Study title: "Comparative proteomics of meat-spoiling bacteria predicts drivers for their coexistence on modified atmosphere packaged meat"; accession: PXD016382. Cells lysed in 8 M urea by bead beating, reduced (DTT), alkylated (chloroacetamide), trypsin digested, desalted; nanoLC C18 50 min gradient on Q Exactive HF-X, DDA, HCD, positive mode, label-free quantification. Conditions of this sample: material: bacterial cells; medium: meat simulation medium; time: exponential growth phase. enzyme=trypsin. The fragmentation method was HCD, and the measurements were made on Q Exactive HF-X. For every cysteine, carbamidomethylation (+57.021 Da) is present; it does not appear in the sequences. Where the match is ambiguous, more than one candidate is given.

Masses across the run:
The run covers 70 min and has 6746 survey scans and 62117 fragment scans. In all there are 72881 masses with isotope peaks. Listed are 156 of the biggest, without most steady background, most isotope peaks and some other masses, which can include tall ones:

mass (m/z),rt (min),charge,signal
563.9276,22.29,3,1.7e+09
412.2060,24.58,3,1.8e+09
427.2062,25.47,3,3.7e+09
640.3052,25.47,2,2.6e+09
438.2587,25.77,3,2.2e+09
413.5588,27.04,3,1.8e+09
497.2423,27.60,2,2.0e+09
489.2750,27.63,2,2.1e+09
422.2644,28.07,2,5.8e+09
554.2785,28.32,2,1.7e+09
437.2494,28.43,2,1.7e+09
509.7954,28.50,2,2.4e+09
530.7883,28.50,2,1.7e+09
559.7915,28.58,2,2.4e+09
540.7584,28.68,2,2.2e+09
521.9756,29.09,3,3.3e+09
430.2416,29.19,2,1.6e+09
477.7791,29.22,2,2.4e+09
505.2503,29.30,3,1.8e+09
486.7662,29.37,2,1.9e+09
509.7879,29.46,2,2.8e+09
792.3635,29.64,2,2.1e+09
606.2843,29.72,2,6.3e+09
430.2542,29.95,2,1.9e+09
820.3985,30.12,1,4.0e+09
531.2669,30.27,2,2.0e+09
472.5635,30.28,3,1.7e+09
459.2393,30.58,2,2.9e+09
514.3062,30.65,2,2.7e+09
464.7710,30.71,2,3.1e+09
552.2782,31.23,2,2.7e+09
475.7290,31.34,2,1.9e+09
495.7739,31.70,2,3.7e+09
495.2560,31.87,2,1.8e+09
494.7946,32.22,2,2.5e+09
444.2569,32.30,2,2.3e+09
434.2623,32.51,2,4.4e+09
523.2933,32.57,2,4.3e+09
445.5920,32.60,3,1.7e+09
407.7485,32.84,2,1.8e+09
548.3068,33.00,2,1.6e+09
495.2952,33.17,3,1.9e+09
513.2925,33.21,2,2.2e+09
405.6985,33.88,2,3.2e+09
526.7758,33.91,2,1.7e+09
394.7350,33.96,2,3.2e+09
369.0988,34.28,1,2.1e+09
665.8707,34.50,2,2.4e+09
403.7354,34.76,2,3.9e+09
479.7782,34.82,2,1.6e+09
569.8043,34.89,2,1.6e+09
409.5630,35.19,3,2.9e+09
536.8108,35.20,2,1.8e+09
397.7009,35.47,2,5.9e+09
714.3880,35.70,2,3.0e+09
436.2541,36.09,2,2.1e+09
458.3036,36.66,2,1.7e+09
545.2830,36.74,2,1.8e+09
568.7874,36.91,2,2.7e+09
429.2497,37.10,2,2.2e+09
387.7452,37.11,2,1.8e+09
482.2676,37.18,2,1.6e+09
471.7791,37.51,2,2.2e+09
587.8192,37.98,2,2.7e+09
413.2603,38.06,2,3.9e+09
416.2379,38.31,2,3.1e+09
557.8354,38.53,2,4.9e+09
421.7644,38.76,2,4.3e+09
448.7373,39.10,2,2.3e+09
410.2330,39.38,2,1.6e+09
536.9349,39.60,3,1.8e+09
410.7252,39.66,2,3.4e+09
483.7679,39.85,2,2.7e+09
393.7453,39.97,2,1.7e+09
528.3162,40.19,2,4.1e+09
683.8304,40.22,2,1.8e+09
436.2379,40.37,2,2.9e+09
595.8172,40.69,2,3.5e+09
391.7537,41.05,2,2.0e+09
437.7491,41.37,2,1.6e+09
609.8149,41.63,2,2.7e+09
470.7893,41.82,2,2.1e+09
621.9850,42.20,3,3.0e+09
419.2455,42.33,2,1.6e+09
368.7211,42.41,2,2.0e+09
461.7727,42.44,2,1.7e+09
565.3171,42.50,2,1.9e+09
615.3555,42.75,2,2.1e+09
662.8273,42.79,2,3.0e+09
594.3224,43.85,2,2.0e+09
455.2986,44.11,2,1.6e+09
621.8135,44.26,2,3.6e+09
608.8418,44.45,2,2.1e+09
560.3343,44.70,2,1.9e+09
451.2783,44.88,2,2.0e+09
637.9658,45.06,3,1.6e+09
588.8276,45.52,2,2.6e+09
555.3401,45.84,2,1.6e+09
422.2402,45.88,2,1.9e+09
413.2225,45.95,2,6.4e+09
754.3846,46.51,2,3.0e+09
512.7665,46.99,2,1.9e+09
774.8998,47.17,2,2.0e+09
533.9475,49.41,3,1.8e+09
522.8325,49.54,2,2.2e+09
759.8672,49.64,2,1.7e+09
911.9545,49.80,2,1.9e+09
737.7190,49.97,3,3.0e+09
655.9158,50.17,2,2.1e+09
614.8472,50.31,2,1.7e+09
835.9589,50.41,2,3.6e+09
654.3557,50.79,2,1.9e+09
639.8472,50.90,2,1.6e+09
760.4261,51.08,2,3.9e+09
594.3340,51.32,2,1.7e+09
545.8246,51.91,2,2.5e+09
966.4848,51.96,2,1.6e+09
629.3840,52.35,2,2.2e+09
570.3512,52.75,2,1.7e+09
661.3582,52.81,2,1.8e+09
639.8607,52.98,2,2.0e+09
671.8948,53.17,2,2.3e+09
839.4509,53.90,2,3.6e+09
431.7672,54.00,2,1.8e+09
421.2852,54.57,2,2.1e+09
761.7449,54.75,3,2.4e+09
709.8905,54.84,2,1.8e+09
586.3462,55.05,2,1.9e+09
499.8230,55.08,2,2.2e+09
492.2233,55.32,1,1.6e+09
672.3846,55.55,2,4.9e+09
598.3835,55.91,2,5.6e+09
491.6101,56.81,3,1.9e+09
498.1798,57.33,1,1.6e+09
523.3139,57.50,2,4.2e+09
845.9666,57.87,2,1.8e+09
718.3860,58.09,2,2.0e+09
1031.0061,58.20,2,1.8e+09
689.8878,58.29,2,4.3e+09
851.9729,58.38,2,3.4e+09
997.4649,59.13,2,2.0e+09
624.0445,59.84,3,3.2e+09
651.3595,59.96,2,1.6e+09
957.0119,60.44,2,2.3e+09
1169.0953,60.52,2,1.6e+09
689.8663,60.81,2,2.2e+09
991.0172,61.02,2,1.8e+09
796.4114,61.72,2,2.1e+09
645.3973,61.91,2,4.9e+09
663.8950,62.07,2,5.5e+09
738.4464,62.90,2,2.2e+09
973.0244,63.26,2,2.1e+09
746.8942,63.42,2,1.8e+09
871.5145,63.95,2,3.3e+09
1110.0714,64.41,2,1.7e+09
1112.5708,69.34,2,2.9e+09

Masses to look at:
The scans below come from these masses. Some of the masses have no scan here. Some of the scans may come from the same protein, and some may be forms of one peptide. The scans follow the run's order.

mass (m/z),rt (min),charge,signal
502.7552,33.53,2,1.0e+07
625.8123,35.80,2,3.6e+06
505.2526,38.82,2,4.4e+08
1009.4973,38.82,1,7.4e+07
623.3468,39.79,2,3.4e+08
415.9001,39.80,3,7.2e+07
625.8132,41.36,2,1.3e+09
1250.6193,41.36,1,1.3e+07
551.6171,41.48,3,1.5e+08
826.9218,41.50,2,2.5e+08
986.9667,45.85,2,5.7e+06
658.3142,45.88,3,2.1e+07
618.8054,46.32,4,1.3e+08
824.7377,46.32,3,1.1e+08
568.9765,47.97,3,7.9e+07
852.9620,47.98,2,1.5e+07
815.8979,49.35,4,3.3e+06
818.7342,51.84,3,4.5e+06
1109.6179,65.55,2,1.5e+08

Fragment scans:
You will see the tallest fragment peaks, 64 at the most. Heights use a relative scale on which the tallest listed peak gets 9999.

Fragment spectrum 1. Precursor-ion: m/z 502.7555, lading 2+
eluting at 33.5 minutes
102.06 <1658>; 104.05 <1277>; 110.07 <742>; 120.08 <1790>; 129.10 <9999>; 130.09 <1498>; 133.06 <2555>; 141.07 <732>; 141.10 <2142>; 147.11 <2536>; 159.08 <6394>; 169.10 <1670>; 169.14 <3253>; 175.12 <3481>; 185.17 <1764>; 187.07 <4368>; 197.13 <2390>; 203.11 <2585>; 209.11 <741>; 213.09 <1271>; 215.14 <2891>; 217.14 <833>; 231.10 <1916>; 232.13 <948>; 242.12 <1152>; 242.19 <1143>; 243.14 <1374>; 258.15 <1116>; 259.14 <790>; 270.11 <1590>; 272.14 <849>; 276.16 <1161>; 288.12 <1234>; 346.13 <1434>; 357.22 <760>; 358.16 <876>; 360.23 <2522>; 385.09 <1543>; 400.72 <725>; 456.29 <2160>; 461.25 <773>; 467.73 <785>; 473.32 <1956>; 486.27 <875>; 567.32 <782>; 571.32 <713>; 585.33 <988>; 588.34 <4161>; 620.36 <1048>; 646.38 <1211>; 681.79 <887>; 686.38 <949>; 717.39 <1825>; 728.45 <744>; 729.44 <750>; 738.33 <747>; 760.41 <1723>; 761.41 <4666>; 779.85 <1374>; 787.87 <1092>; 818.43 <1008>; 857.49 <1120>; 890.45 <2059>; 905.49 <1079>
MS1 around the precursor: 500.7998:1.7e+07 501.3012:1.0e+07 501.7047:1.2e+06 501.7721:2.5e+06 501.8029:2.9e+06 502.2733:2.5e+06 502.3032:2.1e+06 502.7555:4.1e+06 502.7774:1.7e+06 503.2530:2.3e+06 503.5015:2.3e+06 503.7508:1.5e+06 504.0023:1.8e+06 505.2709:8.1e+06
Best candidate: DATEDIKVN, 99%
Source protein: General stress protein (CKN69_12840, A0A5F0MDC3)
Fragment ions: 102.06 -> imm. E | 133.06 -> y1 | 159.08 -> a2 | 187.07 -> b2 | 232.13 -> y2 | 270.11 -> b3-H2O | 288.12 -> b3 | 346.13 -> int. TED | 357.22 -> int. DIK | 358.16 -> int. EDI | 360.23 -> y3 | 400.72 -> y7-H2O(2+) | 456.29 -> y4-NH3 | 473.32 -> y4 | 588.34 -> y5 | 717.39 -> y6 | 818.43 -> y7

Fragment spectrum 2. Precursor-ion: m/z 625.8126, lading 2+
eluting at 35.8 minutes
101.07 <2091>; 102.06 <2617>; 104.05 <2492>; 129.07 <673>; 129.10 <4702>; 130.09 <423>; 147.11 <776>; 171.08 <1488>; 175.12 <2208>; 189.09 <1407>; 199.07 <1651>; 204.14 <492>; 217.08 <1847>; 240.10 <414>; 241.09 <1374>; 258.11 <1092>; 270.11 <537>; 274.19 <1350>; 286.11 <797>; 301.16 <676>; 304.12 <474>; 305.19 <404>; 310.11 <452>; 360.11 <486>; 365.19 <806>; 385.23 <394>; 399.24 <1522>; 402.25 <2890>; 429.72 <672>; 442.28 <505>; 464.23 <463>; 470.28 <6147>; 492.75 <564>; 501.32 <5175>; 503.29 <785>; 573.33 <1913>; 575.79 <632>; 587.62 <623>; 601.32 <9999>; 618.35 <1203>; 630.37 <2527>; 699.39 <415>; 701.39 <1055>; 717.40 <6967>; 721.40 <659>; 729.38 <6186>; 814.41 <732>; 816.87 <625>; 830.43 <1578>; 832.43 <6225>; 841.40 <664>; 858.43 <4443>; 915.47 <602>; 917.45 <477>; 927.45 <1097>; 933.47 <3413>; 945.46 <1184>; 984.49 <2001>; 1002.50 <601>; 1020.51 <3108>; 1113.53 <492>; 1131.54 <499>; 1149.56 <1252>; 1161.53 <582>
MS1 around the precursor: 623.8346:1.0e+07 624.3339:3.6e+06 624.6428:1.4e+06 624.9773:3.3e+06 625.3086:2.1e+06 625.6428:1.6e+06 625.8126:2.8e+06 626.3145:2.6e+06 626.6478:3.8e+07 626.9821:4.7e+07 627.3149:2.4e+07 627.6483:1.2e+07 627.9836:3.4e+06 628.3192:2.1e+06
Best candidate: DTANQFADQLK, 90%
Source protein: General stress protein (CKN69_12840, A0A5F0MDC3)
Fragment ions: 130.09 -> y1-NH3 | 147.11 -> y1 | 189.09 -> a2 | 199.07 -> b2-H2O | 217.08 -> b2 | 270.11 -> b3-H2O | 503.29 -> y4 | 721.40 -> y6 | 832.43 -> y7-NH3

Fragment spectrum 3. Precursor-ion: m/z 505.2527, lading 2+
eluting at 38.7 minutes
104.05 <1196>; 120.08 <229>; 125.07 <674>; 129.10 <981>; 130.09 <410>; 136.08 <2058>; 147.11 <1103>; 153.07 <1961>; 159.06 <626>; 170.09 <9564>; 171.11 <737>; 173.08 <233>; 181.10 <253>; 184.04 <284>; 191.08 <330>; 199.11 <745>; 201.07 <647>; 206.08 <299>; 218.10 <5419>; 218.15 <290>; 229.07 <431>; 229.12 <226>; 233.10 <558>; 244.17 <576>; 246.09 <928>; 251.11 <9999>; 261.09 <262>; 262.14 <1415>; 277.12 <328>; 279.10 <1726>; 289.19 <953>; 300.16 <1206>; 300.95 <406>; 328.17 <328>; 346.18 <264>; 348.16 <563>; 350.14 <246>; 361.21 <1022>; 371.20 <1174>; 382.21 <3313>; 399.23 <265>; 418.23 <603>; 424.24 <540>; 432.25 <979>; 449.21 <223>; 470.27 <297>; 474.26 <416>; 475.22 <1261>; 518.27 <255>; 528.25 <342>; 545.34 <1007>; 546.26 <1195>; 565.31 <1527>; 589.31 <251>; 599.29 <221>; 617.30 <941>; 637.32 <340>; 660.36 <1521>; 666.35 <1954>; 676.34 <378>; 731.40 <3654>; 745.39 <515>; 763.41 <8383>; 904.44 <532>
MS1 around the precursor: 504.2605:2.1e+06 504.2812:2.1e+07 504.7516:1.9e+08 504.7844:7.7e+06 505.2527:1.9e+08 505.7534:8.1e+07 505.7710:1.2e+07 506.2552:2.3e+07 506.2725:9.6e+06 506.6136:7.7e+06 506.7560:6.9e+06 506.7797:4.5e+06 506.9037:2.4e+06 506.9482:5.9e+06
Best candidate: DYADIAVDK, 99%
Source protein: General stress protein (CKN69_12840, A0A5F0MDC3)
Fragment ions: 129.10 -> y1-H2O | 130.09 -> y1-NH3 | 136.08 -> imm. Y | 147.11 -> y1 | 251.11 -> a2 | 261.09 -> b2-H2O | 262.14 -> y2 | 279.10 -> b2 | 300.16 -> int. ADI | 350.14 -> b3 | 361.21 -> y3 | 371.20 -> int. ADIA | 399.23 -> int. DIAV | 432.25 -> y4 | 545.34 -> y5 | 660.36 -> y6 | 731.40 -> y7
Probably mixed in: NMPTFEAAK, charge 2, m/z 504.75; its peaks: 218.15 -> y2 | 246.09 -> b2 | 289.19 -> y3 | 418.23 -> y4 | 565.31 -> y5 | 666.35 -> y6 | 763.41 -> y7

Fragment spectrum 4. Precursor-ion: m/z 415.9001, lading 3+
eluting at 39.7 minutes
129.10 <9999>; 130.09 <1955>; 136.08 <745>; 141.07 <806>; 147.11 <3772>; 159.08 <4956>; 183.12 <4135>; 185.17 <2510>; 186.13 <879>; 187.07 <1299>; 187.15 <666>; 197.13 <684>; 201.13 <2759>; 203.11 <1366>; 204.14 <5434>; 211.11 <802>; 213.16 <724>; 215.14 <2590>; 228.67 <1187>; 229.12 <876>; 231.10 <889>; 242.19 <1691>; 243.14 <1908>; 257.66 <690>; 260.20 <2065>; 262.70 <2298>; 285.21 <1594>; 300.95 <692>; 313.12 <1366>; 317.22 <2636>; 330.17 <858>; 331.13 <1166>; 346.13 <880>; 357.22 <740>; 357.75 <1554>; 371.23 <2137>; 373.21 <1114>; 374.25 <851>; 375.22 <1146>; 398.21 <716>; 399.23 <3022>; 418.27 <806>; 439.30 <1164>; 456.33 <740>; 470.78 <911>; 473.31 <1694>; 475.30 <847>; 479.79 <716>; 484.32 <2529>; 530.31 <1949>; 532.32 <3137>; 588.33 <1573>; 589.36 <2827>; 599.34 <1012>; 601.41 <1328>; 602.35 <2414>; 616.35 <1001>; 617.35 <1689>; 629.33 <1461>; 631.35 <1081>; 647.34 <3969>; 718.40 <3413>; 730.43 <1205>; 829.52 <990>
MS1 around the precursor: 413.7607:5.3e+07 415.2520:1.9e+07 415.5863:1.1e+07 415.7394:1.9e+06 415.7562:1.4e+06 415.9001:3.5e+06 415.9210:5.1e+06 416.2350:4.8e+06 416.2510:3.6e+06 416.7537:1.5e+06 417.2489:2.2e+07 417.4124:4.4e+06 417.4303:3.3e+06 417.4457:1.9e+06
Relative to scan 1, this peptide measures about 241.18 Da heavier. The peaks in common include scan 1's b2. Shifted by that mass: scan 1's y1 to 374.25 (y3 here), y2 to 473.31 (y4 here), y3 to 601.41 (y5 here), y5 to 829.52 (y7 here).
Best candidate: DATEDIKVNLK, 99%
Source protein: General stress protein (CKN69_12840, A0A5F0MDC3)
Fragment ions: 129.10 -> y1-H2O | 130.09 -> y1-NH3 | 147.11 -> y1 | 159.08 -> a2 | 187.07 -> b2 | 242.19 -> y2-H2O | 260.20 -> y2 | 346.13 -> int. TED | 357.22 -> y3-NH3 | 357.75 -> y6(2+) | 374.25 -> y3 | 470.78 -> y8-H2O(2+) | 473.31 -> y4 | 479.79 -> y8(2+) | 530.31 -> y9(2+) | 601.41 -> y5 | 829.52 -> y7

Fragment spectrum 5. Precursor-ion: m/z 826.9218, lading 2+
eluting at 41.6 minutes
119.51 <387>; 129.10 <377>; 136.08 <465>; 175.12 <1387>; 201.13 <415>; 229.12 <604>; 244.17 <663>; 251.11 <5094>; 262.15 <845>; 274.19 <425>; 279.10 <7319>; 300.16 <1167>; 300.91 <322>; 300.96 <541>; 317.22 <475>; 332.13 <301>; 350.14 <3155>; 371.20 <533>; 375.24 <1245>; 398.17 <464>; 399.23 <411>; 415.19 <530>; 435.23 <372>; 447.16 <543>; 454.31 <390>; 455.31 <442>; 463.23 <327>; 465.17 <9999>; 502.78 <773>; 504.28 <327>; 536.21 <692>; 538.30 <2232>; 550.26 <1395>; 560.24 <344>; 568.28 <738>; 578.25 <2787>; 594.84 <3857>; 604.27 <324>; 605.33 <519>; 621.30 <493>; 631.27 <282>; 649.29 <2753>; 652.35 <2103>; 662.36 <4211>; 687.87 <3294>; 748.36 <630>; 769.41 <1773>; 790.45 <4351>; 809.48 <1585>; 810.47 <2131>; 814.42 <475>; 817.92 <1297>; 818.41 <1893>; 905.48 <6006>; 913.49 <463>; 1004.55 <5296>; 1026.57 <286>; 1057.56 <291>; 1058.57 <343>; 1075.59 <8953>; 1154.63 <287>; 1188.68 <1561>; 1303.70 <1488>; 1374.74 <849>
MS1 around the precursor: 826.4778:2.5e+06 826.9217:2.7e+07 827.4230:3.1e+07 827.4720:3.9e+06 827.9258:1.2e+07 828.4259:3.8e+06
Against scan 3, the neutral mass is about 643.34 Da heavier. Recurring here: that scan's b2 and b3. Moved by the same mass: that scan's y1 to 790.45 (y7 here), y2 to 905.48 (y8 here), y3 to 1004.55 (y9 here), y4 to 1075.59 (y10 here), y5 to 1188.68 (y11 here).
Best candidate: DYADIAVDKGTEISR, 99%
Source protein: General stress protein (CKN69_12840, A0A5F0MDC3)
Fragment ions: 136.08 -> imm. Y | 175.12 -> y1 | 201.13 -> int. IS | 229.12 -> int. DI | 251.11 -> a2 | 262.15 -> y2 | 279.10 -> b2 | 300.16 -> int. ADI | 332.13 -> b3-H2O | 350.14 -> b3 | 371.20 -> int. ADIA | 375.24 -> y3 | 399.23 -> int. DIAV | 447.16 -> b4-H2O | 463.23 -> int. YADI | 465.17 -> b4 | 502.78 -> y9(2+) | 504.28 -> y4 | 538.30 -> y10(2+) | 550.26 -> a5 | 560.24 -> b5-H2O | 578.25 -> b5 | 594.84 -> y11(2+) | 605.33 -> y5 | 621.30 -> a6 | 631.27 -> b6-H2O | 649.29 -> b6 | 652.35 -> y12(2+) | 662.36 -> y6 | 687.87 -> y13(2+) | 748.36 -> b7 | 769.41 -> y14(2+) | 790.45 -> y7 | 817.92 -> parent-H2O(2+) | 818.41 -> parent-NH3(2+) | 905.48 -> y8 | 1004.55 -> y9 | 1075.59 -> y10 | 1188.68 -> y11 | 1303.70 -> y12 | 1374.74 -> y13

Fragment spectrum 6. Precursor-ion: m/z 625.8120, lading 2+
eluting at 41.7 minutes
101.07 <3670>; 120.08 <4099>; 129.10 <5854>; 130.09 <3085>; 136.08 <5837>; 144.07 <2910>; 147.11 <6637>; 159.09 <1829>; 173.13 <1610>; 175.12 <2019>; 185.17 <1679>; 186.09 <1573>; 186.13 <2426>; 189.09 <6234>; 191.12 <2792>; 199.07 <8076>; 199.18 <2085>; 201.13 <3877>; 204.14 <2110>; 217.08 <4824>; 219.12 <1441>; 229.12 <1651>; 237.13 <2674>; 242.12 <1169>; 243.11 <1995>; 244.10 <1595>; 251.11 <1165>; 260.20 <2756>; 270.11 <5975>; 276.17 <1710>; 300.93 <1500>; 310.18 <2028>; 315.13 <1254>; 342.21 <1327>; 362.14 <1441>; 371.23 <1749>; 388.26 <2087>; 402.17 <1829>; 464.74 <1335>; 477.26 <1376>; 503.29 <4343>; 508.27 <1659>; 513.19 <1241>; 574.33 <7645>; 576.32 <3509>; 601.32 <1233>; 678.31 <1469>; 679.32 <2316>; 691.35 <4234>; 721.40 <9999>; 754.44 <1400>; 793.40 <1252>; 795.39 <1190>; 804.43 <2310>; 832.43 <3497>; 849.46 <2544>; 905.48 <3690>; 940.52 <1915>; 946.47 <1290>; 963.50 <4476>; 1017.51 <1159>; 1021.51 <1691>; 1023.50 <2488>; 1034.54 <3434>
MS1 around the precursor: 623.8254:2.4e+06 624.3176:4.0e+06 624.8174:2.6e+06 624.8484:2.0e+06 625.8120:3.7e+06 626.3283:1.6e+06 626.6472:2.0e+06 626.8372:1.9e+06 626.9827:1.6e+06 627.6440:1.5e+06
The same precursor as scan 2, but 6 min later. The peaks in common include scan 2's b2, y1, y4 and y6.
Best candidate: DTANQFADQLK, 99%
Source protein: General stress protein (CKN69_12840, A0A5F0MDC3)
Fragment ions: 101.07 -> imm. Q | 120.08 -> imm. F | 129.10 -> y1-H2O | 130.09 -> y1-NH3 | 147.11 -> y1 | 186.09 -> int. AN | 189.09 -> a2 | 199.07 -> b2-H2O | 217.08 -> b2 | 243.11 -> int. NQ | 244.10 -> int. DQ | 260.20 -> y2 | 270.11 -> b3-H2O | 315.13 -> int. ADQ | 371.23 -> y3-NH3 | 388.26 -> y3 | 402.17 -> b4 | 503.29 -> y4 | 574.33 -> y5 | 721.40 -> y6 | 832.43 -> y7-NH3 | 849.46 -> y7 | 946.47 -> y8-NH3 | 963.50 -> y8 | 1017.51 -> y9-NH3 | 1034.54 -> y9
Probably mixed in: AFQTLDGSGLSR, charge 2, m/z 626.33; its peaks: 175.12 -> y1 | 219.12 -> b2 | 576.32 -> y6 | 691.35 -> y7 | 804.43 -> y8 | 905.48 -> y9

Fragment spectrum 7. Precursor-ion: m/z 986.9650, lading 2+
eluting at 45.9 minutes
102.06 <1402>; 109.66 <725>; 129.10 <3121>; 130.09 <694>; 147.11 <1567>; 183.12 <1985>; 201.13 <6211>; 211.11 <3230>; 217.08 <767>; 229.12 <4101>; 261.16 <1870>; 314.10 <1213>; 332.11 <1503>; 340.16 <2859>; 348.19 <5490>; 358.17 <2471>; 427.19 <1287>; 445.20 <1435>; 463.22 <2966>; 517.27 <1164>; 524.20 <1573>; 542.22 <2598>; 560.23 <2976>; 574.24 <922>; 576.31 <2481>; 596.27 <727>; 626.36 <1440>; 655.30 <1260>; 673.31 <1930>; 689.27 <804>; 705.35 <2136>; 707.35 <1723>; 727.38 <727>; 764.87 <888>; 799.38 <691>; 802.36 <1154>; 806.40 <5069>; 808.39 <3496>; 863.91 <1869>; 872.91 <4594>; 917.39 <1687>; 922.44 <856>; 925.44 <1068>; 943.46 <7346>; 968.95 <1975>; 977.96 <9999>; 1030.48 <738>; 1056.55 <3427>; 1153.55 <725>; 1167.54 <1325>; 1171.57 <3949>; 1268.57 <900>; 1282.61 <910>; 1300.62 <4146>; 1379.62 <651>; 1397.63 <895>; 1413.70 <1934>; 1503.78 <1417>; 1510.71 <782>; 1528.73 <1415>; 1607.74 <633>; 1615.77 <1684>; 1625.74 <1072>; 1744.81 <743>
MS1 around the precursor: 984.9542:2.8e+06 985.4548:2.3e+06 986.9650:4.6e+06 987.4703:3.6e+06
Best candidate: EVESDLEDIHTELDSNK, 99%
Source protein: General stress protein (CKN69_12840, A0A5F0MDC3)
Fragment ions: 102.06 -> a1 | 129.10 -> y1-H2O | 130.09 -> y1-NH3 | 147.11 -> y1 | 201.13 -> a2 | 211.11 -> b2-H2O | 217.08 -> int. ES | 229.12 -> b2 | 261.16 -> y2 | 314.10 -> int. ESD-H2O | 332.11 -> int. ESD | 340.16 -> b3-H2O | 348.19 -> y3 | 358.17 -> b3 | 427.19 -> b4-H2O | 445.20 -> b4 | 463.22 -> y4 | 542.22 -> b5-H2O | 560.23 -> b5 | 576.31 -> y5 | 655.30 -> b6-H2O | 673.31 -> b6 | 705.35 -> y6 | 707.35 -> y12(2+) | 764.87 -> y13(2+) | 799.38 -> y14-H2O(2+) | 802.36 -> b7 | 806.40 -> y7 | 808.39 -> y14(2+) | 863.91 -> y15-H2O(2+) | 872.91 -> y15(2+) | 917.39 -> b8 | 922.44 -> y16(2+) | 925.44 -> y8-H2O | 943.46 -> y8 | 977.96 -> parent-H2O(2+) | 1030.48 -> b9 | 1056.55 -> y9 | 1167.54 -> b10 | 1171.57 -> y10 | 1268.57 -> b11 | 1282.61 -> y11-H2O | 1300.62 -> y11 | 1379.62 -> b12-H2O | 1397.63 -> b12 | 1413.70 -> y12 | 1510.71 -> b13 | 1528.73 -> y13 | 1607.74 -> b14-H2O | 1615.77 -> y14 | 1625.74 -> b14 | 1744.81 -> y15

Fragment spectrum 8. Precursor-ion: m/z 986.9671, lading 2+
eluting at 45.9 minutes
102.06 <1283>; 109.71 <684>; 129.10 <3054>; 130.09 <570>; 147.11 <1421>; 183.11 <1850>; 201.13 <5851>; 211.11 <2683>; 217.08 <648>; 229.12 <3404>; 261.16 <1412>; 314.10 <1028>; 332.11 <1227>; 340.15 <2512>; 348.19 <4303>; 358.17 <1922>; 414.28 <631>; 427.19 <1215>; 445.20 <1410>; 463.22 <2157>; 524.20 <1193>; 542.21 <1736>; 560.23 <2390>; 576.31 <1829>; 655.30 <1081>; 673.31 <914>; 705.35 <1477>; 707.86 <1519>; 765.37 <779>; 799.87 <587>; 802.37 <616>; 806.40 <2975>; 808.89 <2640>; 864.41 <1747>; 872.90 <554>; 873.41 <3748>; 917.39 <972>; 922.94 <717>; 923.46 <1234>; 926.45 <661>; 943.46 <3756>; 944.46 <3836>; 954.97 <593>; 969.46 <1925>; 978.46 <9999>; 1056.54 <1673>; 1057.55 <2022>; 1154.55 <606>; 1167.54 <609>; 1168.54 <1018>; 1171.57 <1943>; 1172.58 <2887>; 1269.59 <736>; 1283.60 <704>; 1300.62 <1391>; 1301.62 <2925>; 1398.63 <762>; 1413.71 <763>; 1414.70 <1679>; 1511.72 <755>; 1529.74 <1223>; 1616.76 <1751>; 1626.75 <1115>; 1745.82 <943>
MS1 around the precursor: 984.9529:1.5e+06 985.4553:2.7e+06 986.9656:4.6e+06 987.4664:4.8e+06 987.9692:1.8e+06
Same precursor as scan 7 and at about the same time. Recurring here: scan 7's y6, y7, y8, y9, y10, y11, y12 and y15(2+).
Best candidate: EVESDLEDIHTELDSNK, 99%
Source protein: General stress protein (CKN69_12840, A0A5F0MDC3)
Fragment ions: 102.06 -> a1 | 129.10 -> y1-H2O | 130.09 -> y1-NH3 | 147.11 -> y1 | 201.13 -> a2 | 211.11 -> b2-H2O | 217.08 -> int. ES | 229.12 -> b2 | 261.16 -> y2 | 314.10 -> int. ESD-H2O | 332.11 -> int. ESD | 340.15 -> b3-H2O | 348.19 -> y3 | 358.17 -> b3 | 427.19 -> b4-H2O | 445.20 -> b4 | 463.22 -> y4 | 542.21 -> b5-H2O | 560.23 -> b5 | 576.31 -> y5 | 655.30 -> b6-H2O | 673.31 -> b6 | 705.35 -> y6 | 799.87 -> y14-NH3(2+) | 806.40 -> y7 | 872.90 -> y15(2+) | 917.39 -> b8 | 943.46 -> y8 | 944.46 -> y8 isotope | 1056.54 -> y9 | 1057.55 -> y9 isotope | 1154.55 -> y10-NH3 | 1167.54 -> b10 | 1171.57 -> y10 | 1283.60 -> y11-NH3 | 1300.62 -> y11 | 1413.71 -> y12

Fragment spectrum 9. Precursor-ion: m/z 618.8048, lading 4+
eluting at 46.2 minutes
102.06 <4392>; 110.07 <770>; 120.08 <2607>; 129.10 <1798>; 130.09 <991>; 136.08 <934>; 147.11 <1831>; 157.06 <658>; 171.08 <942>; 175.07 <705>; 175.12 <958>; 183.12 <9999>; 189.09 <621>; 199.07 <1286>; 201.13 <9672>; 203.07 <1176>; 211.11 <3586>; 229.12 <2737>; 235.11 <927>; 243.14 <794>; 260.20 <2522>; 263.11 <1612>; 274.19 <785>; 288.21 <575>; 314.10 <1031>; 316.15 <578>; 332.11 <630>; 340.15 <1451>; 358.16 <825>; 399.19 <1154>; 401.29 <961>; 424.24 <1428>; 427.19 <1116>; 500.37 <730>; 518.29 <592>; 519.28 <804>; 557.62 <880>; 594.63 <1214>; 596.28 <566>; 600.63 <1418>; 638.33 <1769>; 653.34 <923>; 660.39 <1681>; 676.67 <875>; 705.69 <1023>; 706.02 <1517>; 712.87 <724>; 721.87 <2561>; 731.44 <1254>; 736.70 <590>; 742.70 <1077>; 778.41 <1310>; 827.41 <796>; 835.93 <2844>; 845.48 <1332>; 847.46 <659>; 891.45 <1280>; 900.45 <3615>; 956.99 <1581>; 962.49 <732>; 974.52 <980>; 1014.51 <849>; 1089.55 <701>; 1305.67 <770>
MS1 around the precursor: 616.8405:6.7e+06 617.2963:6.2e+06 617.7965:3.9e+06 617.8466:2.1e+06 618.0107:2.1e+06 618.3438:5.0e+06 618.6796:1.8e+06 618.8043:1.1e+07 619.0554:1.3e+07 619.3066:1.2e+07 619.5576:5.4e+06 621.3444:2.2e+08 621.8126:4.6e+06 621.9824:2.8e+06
Compared with scan 8, the neutral mass is about 499.27 Da heavier. The peaks in common include that scan's b2, b3 and y1. Shifted by that mass: scan 8's y3 to 847.46 (y7 here), y4 to 962.49 (y8 here), y7 to 1305.67 (y11 here).
Best candidate: EVESDLEDIHTELDSNKEELK, 99%
Source protein: General stress protein (CKN69_12840, A0A5F0MDC3)
Fragment ions: 102.06 -> a1 | 110.07 -> imm. H | 129.10 -> y1-H2O | 130.09 -> y1-NH3 | 147.11 -> y1 | 175.07 -> int. SD-CO | 201.13 -> a2 | 203.07 -> int. SD | 211.11 -> b2-H2O | 229.12 -> b2 | 243.14 -> int. LE | 260.20 -> y2 | 314.10 -> int. ESD-H2O | 316.15 -> int. VES | 332.11 -> int. ESD | 340.15 -> b3-H2O | 358.16 -> b3 | 424.24 -> y7(2+) | 427.19 -> b4-H2O | 518.29 -> y4 | 519.28 -> y13(3+) | 557.62 -> y14(3+) | 600.63 -> y15(3+) | 638.33 -> y16(3+) | 653.34 -> y11(2+) | 676.67 -> y17(3+) | 705.69 -> y18(3+) | 706.02 -> y18(3+) isotope | 712.87 -> y12-H2O(2+) | 721.87 -> y12(2+) | 778.41 -> y13(2+) | 827.41 -> y14-NH3(2+) | 835.93 -> y14(2+) | 847.46 -> y7 | 891.45 -> y15-H2O(2+) | 900.45 -> y15(2+) | 956.99 -> y16(2+) | 962.49 -> y8 | 1014.51 -> y17(2+) | 1305.67 -> y11

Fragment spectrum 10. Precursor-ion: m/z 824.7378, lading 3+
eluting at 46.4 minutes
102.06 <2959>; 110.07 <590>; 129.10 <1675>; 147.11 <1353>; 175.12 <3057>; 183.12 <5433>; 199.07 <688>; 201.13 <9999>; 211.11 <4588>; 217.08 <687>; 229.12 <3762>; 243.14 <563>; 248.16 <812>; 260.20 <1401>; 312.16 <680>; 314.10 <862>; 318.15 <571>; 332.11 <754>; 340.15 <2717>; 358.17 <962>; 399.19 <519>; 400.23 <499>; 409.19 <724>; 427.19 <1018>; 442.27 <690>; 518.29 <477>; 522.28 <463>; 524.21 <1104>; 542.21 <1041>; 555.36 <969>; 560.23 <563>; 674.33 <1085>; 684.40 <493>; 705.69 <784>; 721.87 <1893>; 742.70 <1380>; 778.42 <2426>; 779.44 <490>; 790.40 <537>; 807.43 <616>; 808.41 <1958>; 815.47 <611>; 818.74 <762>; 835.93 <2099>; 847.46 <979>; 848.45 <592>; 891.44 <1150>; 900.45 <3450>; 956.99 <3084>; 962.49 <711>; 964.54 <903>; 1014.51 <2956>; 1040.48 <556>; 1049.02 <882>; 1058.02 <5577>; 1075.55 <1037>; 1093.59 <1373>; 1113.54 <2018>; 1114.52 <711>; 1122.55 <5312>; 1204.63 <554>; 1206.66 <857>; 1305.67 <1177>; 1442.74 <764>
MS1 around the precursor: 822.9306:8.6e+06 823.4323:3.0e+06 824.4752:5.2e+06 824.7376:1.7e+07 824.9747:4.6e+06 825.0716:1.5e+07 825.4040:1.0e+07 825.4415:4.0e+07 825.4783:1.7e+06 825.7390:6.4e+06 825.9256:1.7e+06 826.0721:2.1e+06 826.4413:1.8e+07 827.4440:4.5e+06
The same neutral mass as scan 9, at another charge and at about the same time. Recurring here: that scan's y8, y11, y12(2+), y14(2+), y15(2+), y16(2+), y17(2+) and y18(3+).
Best candidate: EVESDLEDIHTELDSNKEELK, 99%
Source protein: General stress protein (CKN69_12840, A0A5F0MDC3)
Fragment ions: 102.06 -> a1 | 110.07 -> imm. H | 129.10 -> y1-H2O | 147.11 -> y1 | 199.07 -> int. ES-H2O | 201.13 -> a2 | 211.11 -> b2-H2O | 217.08 -> int. ES | 229.12 -> b2 | 243.14 -> int. LE | 260.20 -> y2 | 314.10 -> int. ESD-H2O | 332.11 -> int. ESD | 340.15 -> b3-H2O | 358.17 -> b3 | 427.19 -> b4-H2O | 518.29 -> y4 | 542.21 -> b5-H2O | 560.23 -> b5 | 705.69 -> y18(3+) | 721.87 -> y12(2+) | 818.74 -> parent-H2O(3+) | 835.93 -> y14(2+) | 847.46 -> y7 | 891.44 -> y15-H2O(2+) | 900.45 -> y15(2+) | 956.99 -> y16(2+) | 962.49 -> y8 | 1014.51 -> y17(2+) | 1049.02 -> y18-H2O(2+) | 1058.02 -> y18(2+) | 1113.54 -> y19-H2O(2+) | 1122.55 -> y19(2+) | 1204.63 -> y10 | 1305.67 -> y11 | 1442.74 -> y12

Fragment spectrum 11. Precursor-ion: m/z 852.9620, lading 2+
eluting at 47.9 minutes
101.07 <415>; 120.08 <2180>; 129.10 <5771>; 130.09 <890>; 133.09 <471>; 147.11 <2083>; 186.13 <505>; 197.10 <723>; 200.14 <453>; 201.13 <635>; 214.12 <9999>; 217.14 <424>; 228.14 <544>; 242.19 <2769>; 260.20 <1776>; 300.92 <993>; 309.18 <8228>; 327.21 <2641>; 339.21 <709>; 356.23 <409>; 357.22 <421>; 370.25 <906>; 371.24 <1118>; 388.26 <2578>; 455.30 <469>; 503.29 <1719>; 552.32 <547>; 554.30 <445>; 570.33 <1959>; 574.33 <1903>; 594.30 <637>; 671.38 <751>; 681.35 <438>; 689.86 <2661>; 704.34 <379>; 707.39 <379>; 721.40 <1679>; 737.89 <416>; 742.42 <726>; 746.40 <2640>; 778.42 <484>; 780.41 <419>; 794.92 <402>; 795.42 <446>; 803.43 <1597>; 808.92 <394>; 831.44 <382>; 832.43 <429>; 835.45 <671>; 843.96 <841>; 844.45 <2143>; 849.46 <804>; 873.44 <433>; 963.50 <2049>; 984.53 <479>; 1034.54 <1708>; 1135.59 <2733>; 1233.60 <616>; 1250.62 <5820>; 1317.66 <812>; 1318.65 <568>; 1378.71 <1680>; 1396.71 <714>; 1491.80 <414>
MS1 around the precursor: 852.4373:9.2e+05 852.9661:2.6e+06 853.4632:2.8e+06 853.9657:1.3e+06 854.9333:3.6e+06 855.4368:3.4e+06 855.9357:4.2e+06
Compared with scan 2, this peptide measures about 454.30 Da heavier. Recurring here: scan 2's y1, y4 and y6. Moved by the same mass: scan 2's b2 to 671.38 (b6 here).
Best candidate: VNLKDTANQFADQLK, 99%
Source protein: General stress protein (CKN69_12840, A0A5F0MDC3)
Fragment ions: 101.07 -> imm. Q | 120.08 -> imm. F | 129.10 -> y1-H2O | 130.09 -> y1-NH3 | 147.11 -> y1 | 186.13 -> a2 | 197.10 -> b2-NH3 | 200.14 -> int. NL-CO | 214.12 -> b2 | 228.14 -> int. NL | 242.19 -> y2-H2O | 260.20 -> y2 | 327.21 -> b3 | 356.23 -> int. NLK | 357.22 -> int. LKD | 370.25 -> y3-H2O | 371.24 -> y3-NH3 | 388.26 -> y3 | 455.30 -> b4 | 503.29 -> y4 | 552.32 -> b5-H2O | 570.33 -> b5 | 574.33 -> y5 | 671.38 -> b6 | 681.35 -> y12-NH3(2+) | 689.86 -> y12(2+) | 721.40 -> y6 | 737.89 -> y13-NH3(2+) | 742.42 -> b7 | 746.40 -> y13(2+) | 794.92 -> y14-NH3(2+) | 795.42 -> y14-NH3(2+) isotope | 803.43 -> y14(2+) | 831.44 -> y7-H2O | 832.43 -> y7-NH3 | 844.45 -> parent-NH3(2+) | 849.46 -> y7 | 963.50 -> y8 | 984.53 -> b9 | 1034.54 -> y9 | 1135.59 -> y10 | 1233.60 -> y11-NH3 | 1250.62 -> y11 | 1317.66 -> b12 | 1378.71 -> y12 | 1491.80 -> y13

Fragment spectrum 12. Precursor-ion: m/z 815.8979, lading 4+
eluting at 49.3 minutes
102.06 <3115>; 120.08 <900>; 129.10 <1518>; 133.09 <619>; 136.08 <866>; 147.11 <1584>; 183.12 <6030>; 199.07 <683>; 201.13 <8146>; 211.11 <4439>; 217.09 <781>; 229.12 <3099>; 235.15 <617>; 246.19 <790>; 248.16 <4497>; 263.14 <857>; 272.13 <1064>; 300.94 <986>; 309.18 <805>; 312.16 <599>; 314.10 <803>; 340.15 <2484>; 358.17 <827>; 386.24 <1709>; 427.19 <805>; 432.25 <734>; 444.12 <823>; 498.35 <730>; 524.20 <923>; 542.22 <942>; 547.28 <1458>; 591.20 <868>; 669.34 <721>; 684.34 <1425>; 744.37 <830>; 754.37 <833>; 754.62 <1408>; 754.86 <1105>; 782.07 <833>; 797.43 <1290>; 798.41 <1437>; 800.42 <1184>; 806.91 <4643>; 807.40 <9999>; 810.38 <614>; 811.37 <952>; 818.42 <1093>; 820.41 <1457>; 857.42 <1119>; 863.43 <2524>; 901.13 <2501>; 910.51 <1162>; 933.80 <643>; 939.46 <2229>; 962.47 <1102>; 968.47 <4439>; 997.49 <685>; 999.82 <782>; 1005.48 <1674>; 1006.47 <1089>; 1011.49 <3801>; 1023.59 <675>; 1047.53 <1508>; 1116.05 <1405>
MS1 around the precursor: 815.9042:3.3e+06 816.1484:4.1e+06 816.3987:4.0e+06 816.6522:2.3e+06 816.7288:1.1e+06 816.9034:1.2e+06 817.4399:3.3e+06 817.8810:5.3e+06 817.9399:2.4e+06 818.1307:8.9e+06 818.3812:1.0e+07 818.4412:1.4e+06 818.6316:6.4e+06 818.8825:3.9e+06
Relative to scan 10, the neutral mass is about 788.37 Da heavier. Recurring here: scan 10's b2, b3 and y1. Shifted by that mass, divided by the ion's charge: that scan's y12(2+) to 1116.05 (y19(2+) here), y18(3+) to 968.47 (y25(3+) here).
Best candidate: EVESDLEDIHTELDSNKEELKSDLEDTK, 90%
Source protein: General stress protein (CKN69_12840, A0A5F0MDC3)
Fragment ions: 102.06 -> a1 | 129.10 -> y1-H2O | 147.11 -> y1 | 199.07 -> int. ES-H2O | 201.13 -> a2 | 211.11 -> b2-H2O | 217.09 -> int. ES | 229.12 -> b2 | 248.16 -> y2 | 340.15 -> b3-H2O | 358.17 -> b3 | 427.19 -> b4-H2O | 542.22 -> b5-H2O | 744.37 -> y19(3+) | 782.07 -> y20(3+) | 818.42 -> y14(2+) | 820.41 -> y21(3+) | 863.43 -> y22(3+) | 901.13 -> y23(3+) | 939.46 -> y24(3+) | 968.47 -> y25(3+) | 1011.49 -> y26(3+) | 1047.53 -> y18(2+) | 1116.05 -> y19(2+)

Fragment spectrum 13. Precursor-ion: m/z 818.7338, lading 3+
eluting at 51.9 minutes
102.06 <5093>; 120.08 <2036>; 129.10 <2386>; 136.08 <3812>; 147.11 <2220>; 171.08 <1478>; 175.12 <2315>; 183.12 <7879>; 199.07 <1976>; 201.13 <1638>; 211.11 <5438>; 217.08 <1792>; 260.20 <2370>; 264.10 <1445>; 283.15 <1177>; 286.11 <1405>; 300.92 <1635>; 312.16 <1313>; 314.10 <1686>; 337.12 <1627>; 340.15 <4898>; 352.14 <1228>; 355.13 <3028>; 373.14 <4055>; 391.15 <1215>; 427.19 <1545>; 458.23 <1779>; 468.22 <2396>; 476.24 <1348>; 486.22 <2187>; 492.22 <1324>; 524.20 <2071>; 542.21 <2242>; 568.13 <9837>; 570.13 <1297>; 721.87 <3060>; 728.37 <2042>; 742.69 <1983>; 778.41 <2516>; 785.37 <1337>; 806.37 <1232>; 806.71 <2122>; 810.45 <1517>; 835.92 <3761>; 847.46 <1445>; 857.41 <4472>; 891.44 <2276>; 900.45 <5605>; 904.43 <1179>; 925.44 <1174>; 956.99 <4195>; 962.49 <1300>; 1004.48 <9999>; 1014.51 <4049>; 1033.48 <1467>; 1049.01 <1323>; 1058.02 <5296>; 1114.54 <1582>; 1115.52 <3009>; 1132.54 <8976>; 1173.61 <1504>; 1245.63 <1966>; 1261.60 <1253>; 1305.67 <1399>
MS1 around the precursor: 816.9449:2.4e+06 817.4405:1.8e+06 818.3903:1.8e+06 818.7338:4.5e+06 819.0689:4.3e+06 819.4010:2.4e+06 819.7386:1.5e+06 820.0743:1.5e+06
Best candidate: E[Dehydrated]VESDLEDIHTELDSNKEELK, 40% / EVE[Dehydrated]SDLEDIHTELDSNKEELK, 30% / EVES[Dehydrated]DLEDIHTELDSNKEELK, 15%
Too few site-determining ions to place the modification firmly.
Source protein: General stress protein (CKN69_12840, A0A5F0MDC3)
Fragment ions for the first candidate: 102.06 -> imm. E | 129.10 -> y1-H2O | 147.11 -> y1 | 183.12 -> a2 | 211.11 -> b2 | 260.20 -> y2 | 312.16 -> a3 | 340.15 -> b3 | 427.19 -> b4 | 524.20 -> b5-H2O | 542.21 -> b5 | 721.87 -> y12(2+) | 778.41 -> y13(2+) | 835.92 -> y14(2+) | 847.46 -> y7 | 891.44 -> y15-H2O(2+) | 900.45 -> y15(2+) | 956.99 -> y16(2+) | 962.49 -> y8 | 1014.51 -> y17(2+) | 1033.48 -> b18(2+) | 1049.01 -> y18-H2O(2+) | 1058.02 -> y18(2+) | 1305.67 -> y11

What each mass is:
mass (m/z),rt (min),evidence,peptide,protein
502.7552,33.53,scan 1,DATEDIKVN,General stress protein (A0A5F0MDC3)
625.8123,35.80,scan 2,DTANQFADQLK,General stress protein (A0A5F0MDC3)
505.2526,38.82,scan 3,DYADIAVDK,General stress protein (A0A5F0MDC3)
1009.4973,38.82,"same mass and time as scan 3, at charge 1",DYADIAVDK,General stress protein (A0A5F0MDC3)
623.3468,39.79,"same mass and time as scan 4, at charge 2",DATEDIKVNLK,General stress protein (A0A5F0MDC3)
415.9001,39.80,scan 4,DATEDIKVNLK,General stress protein (A0A5F0MDC3)
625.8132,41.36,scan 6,DTANQFADQLK,General stress protein (A0A5F0MDC3)
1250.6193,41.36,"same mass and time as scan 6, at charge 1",DTANQFADQLK,General stress protein (A0A5F0MDC3)
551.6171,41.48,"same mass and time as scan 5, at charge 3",DYADIAVDKGTEISR,General stress protein (A0A5F0MDC3)
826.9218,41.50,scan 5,DYADIAVDKGTEISR,General stress protein (A0A5F0MDC3)
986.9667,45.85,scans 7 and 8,EVESDLEDIHTELDSNK,General stress protein (A0A5F0MDC3)
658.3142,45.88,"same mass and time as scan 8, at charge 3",EVESDLEDIHTELDSNK,General stress protein (A0A5F0MDC3)
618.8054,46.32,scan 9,EVESDLEDIHTELDSNKEELK,General stress protein (A0A5F0MDC3)
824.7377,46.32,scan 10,EVESDLEDIHTELDSNKEELK,General stress protein (A0A5F0MDC3)
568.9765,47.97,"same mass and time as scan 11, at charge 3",VNLKDTANQFADQLK,General stress protein (A0A5F0MDC3)
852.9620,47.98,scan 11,VNLKDTANQFADQLK,General stress protein (A0A5F0MDC3)
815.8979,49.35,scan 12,EVESDLEDIHTELDSNKEELKSDLEDTK,General stress protein (A0A5F0MDC3)
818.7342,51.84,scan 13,E[Dehydrated]VESDLEDIHTELDSNKEELK (site uncertain),General stress protein (A0A5F0MDC3)
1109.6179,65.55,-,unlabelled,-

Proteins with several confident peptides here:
- Scans 1, 2, 3, 4, 5, 6, 7, 8, 9, 10, 11, 12 and 13: 9 peptides of General stress protein (CKN69_12840, A0A5F0MDC3). These scans cover residues 50-64, 68-89 and 94-121 of its 184 residues.